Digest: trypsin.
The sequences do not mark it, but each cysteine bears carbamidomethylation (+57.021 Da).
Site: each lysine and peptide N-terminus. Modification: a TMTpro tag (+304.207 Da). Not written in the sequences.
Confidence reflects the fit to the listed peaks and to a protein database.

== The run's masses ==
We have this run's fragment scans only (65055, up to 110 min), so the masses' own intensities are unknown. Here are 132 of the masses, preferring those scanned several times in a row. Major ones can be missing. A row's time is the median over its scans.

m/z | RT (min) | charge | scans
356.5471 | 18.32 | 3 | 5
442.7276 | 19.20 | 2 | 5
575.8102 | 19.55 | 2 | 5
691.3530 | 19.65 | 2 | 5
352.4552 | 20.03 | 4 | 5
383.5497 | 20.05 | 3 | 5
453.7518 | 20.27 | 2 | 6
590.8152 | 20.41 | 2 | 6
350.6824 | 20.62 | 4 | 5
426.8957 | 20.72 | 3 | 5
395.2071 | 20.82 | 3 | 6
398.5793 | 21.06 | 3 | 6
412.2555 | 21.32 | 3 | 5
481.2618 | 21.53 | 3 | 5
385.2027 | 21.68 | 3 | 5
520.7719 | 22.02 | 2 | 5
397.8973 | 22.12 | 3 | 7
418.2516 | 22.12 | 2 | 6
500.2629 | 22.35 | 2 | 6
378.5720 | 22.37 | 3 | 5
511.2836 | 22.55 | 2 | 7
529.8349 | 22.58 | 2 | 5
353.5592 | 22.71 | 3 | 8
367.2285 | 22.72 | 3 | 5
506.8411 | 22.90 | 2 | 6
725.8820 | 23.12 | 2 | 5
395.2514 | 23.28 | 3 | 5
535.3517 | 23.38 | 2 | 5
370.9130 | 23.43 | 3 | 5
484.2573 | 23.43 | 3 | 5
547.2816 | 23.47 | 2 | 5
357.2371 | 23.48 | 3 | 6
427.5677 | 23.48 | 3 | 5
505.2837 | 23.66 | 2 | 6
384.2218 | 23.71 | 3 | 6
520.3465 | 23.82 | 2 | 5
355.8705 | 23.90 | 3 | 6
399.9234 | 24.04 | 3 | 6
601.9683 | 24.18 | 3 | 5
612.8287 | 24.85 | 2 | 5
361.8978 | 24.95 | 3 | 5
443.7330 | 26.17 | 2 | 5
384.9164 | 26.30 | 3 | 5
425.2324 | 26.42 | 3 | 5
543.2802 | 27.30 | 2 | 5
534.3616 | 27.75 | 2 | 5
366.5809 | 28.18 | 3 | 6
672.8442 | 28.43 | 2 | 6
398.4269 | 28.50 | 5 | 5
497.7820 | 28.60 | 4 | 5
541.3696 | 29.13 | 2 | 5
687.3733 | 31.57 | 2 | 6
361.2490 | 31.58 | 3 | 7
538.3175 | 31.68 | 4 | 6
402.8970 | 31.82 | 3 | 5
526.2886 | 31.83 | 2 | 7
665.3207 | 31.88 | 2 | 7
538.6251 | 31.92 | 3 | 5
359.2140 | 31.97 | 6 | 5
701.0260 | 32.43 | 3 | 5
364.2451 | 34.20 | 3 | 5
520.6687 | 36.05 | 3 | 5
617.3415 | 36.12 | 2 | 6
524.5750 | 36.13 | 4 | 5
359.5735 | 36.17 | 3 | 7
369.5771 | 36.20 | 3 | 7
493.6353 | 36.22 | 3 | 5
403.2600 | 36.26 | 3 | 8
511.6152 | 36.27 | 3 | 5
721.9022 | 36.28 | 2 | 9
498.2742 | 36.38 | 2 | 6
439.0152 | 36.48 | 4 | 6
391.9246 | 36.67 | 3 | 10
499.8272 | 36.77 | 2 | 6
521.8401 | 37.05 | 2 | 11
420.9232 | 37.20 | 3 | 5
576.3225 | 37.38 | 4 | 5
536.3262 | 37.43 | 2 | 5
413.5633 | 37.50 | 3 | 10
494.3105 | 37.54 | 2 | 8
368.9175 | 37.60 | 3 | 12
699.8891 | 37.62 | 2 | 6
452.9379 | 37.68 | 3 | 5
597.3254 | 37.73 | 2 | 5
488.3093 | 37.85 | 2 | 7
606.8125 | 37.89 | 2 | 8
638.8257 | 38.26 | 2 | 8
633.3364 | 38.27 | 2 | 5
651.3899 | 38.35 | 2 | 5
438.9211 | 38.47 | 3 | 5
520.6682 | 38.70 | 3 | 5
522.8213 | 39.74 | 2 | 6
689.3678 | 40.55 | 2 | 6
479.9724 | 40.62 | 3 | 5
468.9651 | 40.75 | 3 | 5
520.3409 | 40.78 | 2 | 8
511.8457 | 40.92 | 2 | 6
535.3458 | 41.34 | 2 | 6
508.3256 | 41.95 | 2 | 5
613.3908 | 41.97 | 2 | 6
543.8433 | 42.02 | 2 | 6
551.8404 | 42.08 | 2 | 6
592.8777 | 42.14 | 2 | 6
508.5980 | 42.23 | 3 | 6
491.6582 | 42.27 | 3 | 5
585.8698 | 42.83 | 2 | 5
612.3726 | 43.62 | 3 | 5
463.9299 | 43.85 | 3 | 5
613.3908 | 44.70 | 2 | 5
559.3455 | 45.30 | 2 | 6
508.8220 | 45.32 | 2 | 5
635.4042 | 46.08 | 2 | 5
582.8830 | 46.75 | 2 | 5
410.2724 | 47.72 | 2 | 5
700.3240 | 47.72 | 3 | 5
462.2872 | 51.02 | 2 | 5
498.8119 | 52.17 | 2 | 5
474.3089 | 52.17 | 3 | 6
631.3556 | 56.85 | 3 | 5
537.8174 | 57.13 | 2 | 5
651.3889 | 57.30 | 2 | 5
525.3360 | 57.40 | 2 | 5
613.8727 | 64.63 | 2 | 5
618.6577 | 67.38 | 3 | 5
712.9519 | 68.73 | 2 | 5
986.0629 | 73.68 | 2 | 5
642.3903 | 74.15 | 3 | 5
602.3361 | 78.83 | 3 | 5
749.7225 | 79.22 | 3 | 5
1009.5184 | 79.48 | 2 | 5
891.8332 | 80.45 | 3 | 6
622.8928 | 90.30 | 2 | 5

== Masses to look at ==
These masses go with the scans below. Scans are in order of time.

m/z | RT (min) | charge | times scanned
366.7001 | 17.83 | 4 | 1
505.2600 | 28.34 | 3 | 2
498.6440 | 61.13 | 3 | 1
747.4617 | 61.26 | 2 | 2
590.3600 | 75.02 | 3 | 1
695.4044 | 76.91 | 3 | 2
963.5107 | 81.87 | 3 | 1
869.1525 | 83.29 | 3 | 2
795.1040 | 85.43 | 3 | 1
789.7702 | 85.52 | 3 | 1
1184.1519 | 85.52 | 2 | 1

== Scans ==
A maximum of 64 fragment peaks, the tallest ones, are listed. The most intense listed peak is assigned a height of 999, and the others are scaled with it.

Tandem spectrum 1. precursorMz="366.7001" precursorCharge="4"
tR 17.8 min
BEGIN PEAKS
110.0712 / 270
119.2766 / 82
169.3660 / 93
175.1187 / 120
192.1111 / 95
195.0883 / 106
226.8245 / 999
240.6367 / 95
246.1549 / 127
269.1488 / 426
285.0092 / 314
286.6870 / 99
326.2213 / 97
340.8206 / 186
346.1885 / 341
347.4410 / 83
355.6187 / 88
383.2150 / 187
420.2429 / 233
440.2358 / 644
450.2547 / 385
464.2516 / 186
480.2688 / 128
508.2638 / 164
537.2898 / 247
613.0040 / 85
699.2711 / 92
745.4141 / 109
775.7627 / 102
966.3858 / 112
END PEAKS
Annotated peaks: 440.2358 is y4; 269.1488 is y5 2+; 346.1885 is b3 2+; 110.0712 is Imm-H; 537.2898 is y5; 420.2429 is b1; 383.2150 is y3; 464.2516 is b5 2+; 508.2638 is internal DRVH; 246.1549 is y2; 175.1187 is y1; 195.0883 is internal GH; 192.1111 is y3 2+
Likeliest peptide: DDRVHPGHAR
Conf.: very high

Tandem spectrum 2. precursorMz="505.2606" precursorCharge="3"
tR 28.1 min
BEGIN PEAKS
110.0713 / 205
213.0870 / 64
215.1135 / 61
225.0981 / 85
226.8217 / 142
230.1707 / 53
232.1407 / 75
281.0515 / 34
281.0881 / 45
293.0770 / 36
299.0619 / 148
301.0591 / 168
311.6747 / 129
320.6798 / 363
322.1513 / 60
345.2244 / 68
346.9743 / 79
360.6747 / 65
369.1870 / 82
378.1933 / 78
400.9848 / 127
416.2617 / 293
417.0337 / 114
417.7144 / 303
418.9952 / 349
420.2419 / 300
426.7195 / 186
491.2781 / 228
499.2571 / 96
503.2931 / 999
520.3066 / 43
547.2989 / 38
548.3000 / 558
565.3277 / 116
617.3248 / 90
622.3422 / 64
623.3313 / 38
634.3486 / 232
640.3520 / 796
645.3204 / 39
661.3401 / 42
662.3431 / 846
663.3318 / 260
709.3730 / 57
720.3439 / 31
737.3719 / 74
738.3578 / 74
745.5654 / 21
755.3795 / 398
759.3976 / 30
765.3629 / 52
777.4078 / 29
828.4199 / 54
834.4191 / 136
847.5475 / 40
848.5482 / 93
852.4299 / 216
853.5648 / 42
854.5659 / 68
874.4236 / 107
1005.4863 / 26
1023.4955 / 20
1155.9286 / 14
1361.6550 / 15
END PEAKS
Annotated peaks: 503.2931 is y5; 662.3431 is b4; 640.3520 is y6; 548.3000 is b3; 755.3795 is y7; 320.6798 is y6 2+; 417.7144 is y8-H2O 2+; 420.2419 is b1; 416.2617 is y4; 634.3486 is a4; 491.2781 is b2; 852.4299 is y8; 110.0713 is Imm-H; 426.7195 is y8 2+; 834.4191 is y8-H2O; 311.6747 is y6-H2O 2+; 874.4236 is b6; 499.2571 is precursor-H2O 3+; 225.0981 is internal HS; 369.1870 is y7-H2O 2+; 378.1933 is y7 2+; 232.1407 is y2; 737.3719 is y7-H2O; 738.3578 is y7-NH3; 345.2244 is y3; 622.3422 is y6-H2O; 213.0870 is internal PN(deam); 215.1135 is y2-NH3; 520.3066 is a3; 645.3204 is b4-NH3; 623.3313 is y6-NH3; 759.3976 is b5; 1005.4863 is y10-H2O; 1023.4955 is y10
Likeliest peptide: DAGNPN(deam)HSAIGR
Conf.: very high

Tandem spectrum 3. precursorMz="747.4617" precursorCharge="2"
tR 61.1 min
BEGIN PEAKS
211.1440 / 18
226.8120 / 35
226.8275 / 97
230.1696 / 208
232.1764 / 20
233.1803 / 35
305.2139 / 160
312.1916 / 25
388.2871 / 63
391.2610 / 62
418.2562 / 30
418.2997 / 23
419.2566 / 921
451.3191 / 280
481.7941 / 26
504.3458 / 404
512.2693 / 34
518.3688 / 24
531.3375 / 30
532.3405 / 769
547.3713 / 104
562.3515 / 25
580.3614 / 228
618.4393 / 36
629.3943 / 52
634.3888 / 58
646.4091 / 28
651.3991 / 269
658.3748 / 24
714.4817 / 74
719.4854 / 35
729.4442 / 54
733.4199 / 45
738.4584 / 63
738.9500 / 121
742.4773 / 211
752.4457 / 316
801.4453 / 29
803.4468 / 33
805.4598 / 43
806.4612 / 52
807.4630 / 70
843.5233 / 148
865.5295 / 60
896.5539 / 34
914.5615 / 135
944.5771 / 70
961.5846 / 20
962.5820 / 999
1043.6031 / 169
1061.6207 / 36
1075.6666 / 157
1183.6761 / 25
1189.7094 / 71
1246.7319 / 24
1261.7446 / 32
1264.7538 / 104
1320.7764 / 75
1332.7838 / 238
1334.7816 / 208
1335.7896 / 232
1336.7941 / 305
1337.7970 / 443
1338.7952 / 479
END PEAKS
Annotated peaks: 962.5820 is y6; 419.2566 is b1; 532.3405 is b2; 504.3458 is a2; 752.4457 is y4; 451.3191 is y1; 651.3991 is y3; 580.3614 is y2; 742.4773 is b4; 1043.6031 is b7; 305.2139 is whole tag; 1075.6666 is y7; 843.5233 is b5; 914.5615 is b6; 738.9500 is precursor-NH3 2+; 714.4817 is a4; 944.5771 is y6-H2O; 738.4584 is precursor-H2O 2+; 391.2610 is a1; 865.5295 is y5; 629.3943 is b3; 896.5539 is b6-H2O; 512.2693 is internal PLTAE; 481.7941 is y6 2+; 562.3515 is y2-H2O; 312.1916 is internal PLT; 211.1440 is internal LP
Likeliest peptide: NLPLTAEK
Conf.: very high

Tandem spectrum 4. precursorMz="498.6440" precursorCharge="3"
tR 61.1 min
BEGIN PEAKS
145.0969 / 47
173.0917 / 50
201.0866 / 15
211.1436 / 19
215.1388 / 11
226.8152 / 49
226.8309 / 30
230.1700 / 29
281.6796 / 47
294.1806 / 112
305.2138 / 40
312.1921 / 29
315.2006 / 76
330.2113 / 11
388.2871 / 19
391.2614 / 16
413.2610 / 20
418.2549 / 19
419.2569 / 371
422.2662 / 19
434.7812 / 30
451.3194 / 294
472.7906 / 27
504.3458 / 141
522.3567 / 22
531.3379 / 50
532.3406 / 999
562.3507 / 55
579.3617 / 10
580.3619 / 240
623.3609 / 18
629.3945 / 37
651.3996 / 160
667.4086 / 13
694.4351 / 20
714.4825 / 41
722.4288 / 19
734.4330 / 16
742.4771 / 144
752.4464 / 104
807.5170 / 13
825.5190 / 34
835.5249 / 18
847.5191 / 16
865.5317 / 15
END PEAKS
Same neutral mass as scan 3, at another charge and at about the same time. The peaks in common include scan 3's b2, b3, b4, y1, y2, y3, y4 and y5.
Annotated peaks: 532.3406 is b2; 419.2569 is b1; 451.3194 is y1; 580.3619 is y2; 651.3996 is y3; 742.4771 is b4; 504.3458 is a2; 294.1806 is internal PLT-H2O; 752.4464 is y4; 562.3507 is y2-H2O; 173.0917 is internal TA; 281.6796 is y2-H2O 2+; 145.0969 is internal TA-CO; 714.4825 is a4; 305.2138 is whole tag; 629.3945 is b3; 825.5190 is b5-H2O; 312.1921 is internal PLT; 472.7906 is y6-H2O 2+; 211.1436 is internal LP; 391.2614 is a1; 734.4330 is y4-H2O; 847.5191 is y5-H2O; 865.5317 is y5; 201.0866 is internal AE; 215.1388 is internal LT
Likeliest peptide: NLPLTAEK
Conf.: very high

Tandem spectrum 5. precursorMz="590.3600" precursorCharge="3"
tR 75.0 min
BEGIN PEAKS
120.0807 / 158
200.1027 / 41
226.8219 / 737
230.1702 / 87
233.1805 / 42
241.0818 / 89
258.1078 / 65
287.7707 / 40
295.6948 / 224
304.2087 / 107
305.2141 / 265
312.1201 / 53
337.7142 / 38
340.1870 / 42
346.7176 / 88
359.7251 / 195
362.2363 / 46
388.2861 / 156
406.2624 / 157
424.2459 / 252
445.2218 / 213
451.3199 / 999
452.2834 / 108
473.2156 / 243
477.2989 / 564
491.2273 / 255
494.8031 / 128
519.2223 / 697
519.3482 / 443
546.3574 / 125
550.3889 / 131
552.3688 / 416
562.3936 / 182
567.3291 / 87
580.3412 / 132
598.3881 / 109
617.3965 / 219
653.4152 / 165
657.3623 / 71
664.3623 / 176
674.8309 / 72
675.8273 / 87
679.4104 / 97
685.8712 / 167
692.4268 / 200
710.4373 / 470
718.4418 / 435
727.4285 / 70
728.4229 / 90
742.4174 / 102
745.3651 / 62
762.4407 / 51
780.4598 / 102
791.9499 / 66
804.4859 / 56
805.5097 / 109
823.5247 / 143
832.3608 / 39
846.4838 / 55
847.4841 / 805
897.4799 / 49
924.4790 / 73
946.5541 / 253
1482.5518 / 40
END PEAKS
Annotated peaks: 451.3199 is y1; 847.4841 is b5; 710.4373 is y4; 519.3482 is b2; 718.4418 is b4; 552.3688 is y2; 305.2141 is whole tag; 946.5541 is b6; 692.4268 is y4-H2O; 562.3936 is a3; 653.4152 is y3; 406.2624 is b1; 823.5247 is y5; 805.5097 is y5-H2O; 346.7176 is y4-H2O 2+; 258.1078 is internal QE; 200.1027 is internal AQ
Likeliest peptide: TLAQEVLGTTK
Conf.: very high

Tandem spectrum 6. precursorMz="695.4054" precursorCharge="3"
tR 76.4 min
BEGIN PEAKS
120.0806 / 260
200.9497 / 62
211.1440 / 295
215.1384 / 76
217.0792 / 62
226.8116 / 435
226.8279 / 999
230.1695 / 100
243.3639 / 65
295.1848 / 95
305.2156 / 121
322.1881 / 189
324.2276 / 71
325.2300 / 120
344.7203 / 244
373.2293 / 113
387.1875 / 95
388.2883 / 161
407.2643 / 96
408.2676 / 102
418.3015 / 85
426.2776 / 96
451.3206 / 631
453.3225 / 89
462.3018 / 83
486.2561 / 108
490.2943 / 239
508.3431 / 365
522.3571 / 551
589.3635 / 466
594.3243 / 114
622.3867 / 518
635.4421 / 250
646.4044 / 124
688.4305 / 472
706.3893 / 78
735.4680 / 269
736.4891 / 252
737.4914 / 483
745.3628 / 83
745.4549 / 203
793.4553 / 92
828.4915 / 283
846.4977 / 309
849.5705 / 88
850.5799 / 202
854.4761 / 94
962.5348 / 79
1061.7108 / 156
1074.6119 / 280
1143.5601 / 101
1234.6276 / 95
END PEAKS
Annotated peaks: 451.3206 is y1; 622.3867 is y3; 688.4305 is b4; 589.3635 is b3; 508.3431 is y2; 846.4977 is b6; 828.4915 is b6-H2O; 1074.6119 is b8; 735.4680 is y4; 120.0806 is Imm-F; 490.2943 is b2; 745.4549 is b5; 305.2156 is whole tag; 387.1875 is internal GTID; 462.3018 is a2
Likeliest peptide: GQVVGTIDFQLNGK
Conf.: very high

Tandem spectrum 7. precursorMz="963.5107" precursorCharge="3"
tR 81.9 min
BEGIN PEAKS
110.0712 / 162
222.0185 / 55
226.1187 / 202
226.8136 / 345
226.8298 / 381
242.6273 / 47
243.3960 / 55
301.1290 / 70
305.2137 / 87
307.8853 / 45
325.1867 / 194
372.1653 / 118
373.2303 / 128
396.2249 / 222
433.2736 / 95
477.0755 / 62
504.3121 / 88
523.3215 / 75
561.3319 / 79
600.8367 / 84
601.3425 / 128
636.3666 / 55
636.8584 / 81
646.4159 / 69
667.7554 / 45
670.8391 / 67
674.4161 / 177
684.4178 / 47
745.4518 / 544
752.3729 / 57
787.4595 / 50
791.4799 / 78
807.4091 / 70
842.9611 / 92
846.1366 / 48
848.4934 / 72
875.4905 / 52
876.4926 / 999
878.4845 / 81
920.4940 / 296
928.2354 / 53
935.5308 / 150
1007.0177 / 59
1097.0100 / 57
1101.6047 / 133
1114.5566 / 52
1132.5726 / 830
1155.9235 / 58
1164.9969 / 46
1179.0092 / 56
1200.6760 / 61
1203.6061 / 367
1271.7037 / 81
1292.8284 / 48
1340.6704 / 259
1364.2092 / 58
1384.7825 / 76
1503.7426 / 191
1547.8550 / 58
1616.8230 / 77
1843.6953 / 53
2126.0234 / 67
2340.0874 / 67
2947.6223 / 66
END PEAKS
Annotated peaks: 876.4926 is b6; 1132.5726 is y11; 745.4518 is b5; 1203.6061 is y12; 920.4940 is y9; 1340.6704 is y13; 396.2249 is internal PQVA; 226.1187 is internal PQ; 325.1867 is internal PQV; 1503.7426 is y14; 674.4161 is b4; 110.0712 is Imm-H; 1101.6047 is b8; 372.1653 is internal YHA; 433.2736 is b1; 842.9611 is b13 2+; 504.3121 is b2; 305.2137 is whole tag; 1271.7037 is b10; 878.4845 is b14 2+; 561.3319 is b3; 1616.8230 is y15; 1384.7825 is b11; 848.4934 is a6; 807.4091 is y8; 301.1290 is internal YH; 646.4159 is a4; 670.8391 is y13 2+; 1200.6760 is b9; 1547.8550 is b12; 752.3729 is y14 2+; 1114.5566 is y11-H2O
Likeliest peptide: QAGIAMPQVAIYHAPDINAFATGAR selected as M+1
Conf.: very high

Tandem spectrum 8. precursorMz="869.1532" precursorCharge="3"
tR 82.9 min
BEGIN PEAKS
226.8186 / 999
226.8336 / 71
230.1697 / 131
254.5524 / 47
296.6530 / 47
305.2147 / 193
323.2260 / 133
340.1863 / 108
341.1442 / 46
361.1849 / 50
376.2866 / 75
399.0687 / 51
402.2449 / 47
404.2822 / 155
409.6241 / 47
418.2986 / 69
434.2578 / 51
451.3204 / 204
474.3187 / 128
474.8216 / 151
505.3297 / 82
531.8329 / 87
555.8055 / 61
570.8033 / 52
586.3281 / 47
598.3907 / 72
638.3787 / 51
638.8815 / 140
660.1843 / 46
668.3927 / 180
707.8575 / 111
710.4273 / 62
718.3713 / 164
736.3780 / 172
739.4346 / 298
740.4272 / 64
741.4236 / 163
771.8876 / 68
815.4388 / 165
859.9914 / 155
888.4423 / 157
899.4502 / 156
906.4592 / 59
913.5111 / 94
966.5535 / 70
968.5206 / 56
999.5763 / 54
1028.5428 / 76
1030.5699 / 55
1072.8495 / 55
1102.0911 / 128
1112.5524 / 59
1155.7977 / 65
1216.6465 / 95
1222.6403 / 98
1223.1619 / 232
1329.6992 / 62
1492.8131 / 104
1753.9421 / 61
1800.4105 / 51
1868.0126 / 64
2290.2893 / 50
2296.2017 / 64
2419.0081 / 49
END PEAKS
Annotated peaks: 739.4346 is b4; 305.2147 is whole tag; 668.3927 is b3; 404.2822 is b1; 474.8216 is y5 2+ isotope; 638.8815 is y8 2+; 474.3187 is y5 2+; 531.8329 is y6 2+; 505.3297 is b2; 376.2866 is a1; 966.5535 is b6; 1329.6992 is b9; 1753.9421 is y12; 402.2449 is y3
Likeliest peptide: VTYALNFTDVDDKIINR
Conf.: very high

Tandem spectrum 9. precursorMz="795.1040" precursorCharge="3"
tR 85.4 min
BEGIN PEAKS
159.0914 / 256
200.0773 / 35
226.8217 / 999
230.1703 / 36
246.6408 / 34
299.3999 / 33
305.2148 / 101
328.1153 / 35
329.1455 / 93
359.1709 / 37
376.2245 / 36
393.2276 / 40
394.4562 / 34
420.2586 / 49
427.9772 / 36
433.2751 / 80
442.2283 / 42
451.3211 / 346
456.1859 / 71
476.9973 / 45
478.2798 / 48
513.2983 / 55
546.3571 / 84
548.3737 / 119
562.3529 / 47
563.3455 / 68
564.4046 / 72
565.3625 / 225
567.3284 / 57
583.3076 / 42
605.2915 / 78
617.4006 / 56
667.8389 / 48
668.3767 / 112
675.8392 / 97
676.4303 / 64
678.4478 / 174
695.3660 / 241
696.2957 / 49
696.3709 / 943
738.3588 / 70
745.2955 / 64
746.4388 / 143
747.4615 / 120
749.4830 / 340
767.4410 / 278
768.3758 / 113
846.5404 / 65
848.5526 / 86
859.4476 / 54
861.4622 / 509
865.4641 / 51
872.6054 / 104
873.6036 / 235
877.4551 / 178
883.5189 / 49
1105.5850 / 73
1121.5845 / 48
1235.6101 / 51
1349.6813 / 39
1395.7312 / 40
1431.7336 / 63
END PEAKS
Annotated peaks: 861.4622 is b5; 451.3211 is y1; 749.4830 is y4; 159.0914 is Imm-W; 565.3625 is y2; 678.4478 is y3; 746.4388 is b4; 305.2148 is whole tag; 848.5526 is y5; 546.3571 is b2; 433.2751 is b1; 1105.5850 is b7; 617.4006 is b3; 359.1709 is internal PFN
Likeliest peptide: QLAEDPFNNW(ox)VALNK
Conf.: low
Close rivals: QLAEDP(ox)FNNWVALNK [very low]
The peaks do not settle the modification site.

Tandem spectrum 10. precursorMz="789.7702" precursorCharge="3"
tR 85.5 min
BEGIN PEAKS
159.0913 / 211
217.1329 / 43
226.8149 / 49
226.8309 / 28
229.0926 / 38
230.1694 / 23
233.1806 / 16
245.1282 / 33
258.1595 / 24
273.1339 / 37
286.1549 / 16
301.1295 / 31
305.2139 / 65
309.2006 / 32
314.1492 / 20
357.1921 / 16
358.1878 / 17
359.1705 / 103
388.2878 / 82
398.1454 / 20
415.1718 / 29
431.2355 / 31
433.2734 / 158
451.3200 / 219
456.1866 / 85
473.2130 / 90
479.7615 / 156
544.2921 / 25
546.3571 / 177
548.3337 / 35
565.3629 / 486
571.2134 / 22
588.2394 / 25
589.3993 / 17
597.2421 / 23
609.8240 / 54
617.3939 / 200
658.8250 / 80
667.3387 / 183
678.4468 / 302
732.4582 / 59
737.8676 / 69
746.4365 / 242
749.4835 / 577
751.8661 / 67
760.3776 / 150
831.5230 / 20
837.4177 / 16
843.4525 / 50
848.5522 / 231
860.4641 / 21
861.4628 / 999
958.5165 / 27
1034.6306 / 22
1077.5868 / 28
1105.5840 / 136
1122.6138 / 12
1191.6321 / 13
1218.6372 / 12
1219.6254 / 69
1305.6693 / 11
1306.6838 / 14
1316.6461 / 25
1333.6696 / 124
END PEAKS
Annotated peaks: 861.4628 is b5; 749.4835 is y4; 565.3629 is y2; 678.4468 is y3; 746.4365 is b4; 848.5522 is y5; 451.3200 is y1; 159.0913 is Imm-W; 617.3939 is b3; 546.3571 is b2; 433.2734 is b1; 1105.5840 is b7; 1333.6696 is b9; 359.1705 is internal PFN; 473.2130 is internal PFNN; 1219.6254 is b8; 305.2139 is whole tag; 732.4582 is y4-NH3; 843.4525 is b5-H2O; 217.1329 is internal PF-CO; 229.0926 is internal NN; 273.1339 is internal NW-CO; 548.3337 is y2-NH3; 245.1282 is internal PF; 301.1295 is internal NW; 415.1718 is internal NNW; 1077.5868 is a7; 958.5165 is b6; 1316.6461 is b9-NH3; 258.1595 is internal WV-CO; 1034.6306 is y6; 831.5230 is y5-NH3; 589.3993 is a3; 357.1921 is internal WVA; 286.1549 is internal WV; 1306.6838 is a9 isotope; 1191.6321 is a8; 1305.6693 is a9
Likeliest peptide: QLAEDPFNNWVALNK
Conf.: very high

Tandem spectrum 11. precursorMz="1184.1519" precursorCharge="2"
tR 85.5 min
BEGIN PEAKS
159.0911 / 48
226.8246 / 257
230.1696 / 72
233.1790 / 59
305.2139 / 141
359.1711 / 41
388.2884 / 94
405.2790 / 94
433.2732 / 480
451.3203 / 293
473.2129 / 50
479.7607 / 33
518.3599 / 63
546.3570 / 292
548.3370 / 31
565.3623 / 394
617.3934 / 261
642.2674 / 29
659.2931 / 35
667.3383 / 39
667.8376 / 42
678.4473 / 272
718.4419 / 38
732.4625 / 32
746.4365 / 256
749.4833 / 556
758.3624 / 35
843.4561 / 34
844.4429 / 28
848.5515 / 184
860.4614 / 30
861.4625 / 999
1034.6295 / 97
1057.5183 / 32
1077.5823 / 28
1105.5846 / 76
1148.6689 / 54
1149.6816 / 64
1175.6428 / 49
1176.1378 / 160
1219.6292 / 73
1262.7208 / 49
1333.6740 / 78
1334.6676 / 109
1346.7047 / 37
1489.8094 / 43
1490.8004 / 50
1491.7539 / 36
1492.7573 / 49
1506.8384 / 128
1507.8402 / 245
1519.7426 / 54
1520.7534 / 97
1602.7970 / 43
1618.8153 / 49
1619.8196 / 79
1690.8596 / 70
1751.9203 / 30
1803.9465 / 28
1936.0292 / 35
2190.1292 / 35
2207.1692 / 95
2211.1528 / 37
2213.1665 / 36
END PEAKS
The same neutral mass as scan 10, at another charge and at about the same time. Recurring here: scan 10's b8, b9, y1, y2, y3, y4, y5 and y6.
Annotated peaks: 861.4625 is b5; 749.4833 is y4; 433.2732 is b1; 565.3623 is y2; 451.3203 is y1; 546.3570 is b2; 678.4473 is y3; 617.3934 is b3; 746.4365 is b4; 848.5515 is y5; 305.2139 is whole tag; 1506.8384 is y10; 1334.6676 is b9 isotope; 1520.7534 is b10 isotope; 1034.6295 is y6; 405.2790 is a1; 1619.8196 is b11 isotope; 1333.6740 is b9; 1105.5846 is b7; 1219.6292 is b8; 1149.6816 is y7 isotope; 518.3599 is a2; 1148.6689 is y7; 1519.7426 is b10; 1490.8004 is y10-NH3 isotope; 473.2129 is internal PFNN; 1492.7573 is a10 isotope; 1618.8153 is b11; 1175.6428 is precursor-NH3 2+; 1262.7208 is y8; 159.0911 is Imm-W; 1489.8094 is y10-NH3; 359.1711 is internal PFN; 718.4419 is a4; 1491.7539 is a10; 758.3624 is internal PFNNWV; 659.2931 is internal PFNNW; 843.4561 is b5-H2O; 732.4625 is y4-NH3; 548.3370 is y2-NH3; 844.4429 is b5-NH3; 1803.9465 is y13-H2O; 1077.5823 is a7
Likeliest peptide: QLAEDPFNNWVALNK
Conf.: very high

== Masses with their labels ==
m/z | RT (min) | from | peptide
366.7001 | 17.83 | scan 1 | DDRVHPGHAR
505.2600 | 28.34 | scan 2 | DAGNPN(deam)HSAIGR
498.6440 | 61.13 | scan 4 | NLPLTAEK
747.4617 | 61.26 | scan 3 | NLPLTAEK
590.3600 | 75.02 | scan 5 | TLAQEVLGTTK
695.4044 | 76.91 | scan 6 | GQVVGTIDFQLNGK
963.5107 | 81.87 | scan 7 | QAGIAMPQVAIYHAPDINAFATGAR selected as M+1
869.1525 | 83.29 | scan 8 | VTYALNFTDVDDKIINR
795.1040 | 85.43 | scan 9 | QLAEDPFNNW(ox)VALNK (only a guess)
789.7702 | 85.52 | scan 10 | QLAEDPFNNWVALNK
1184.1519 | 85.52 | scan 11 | QLAEDPFNNWVALNK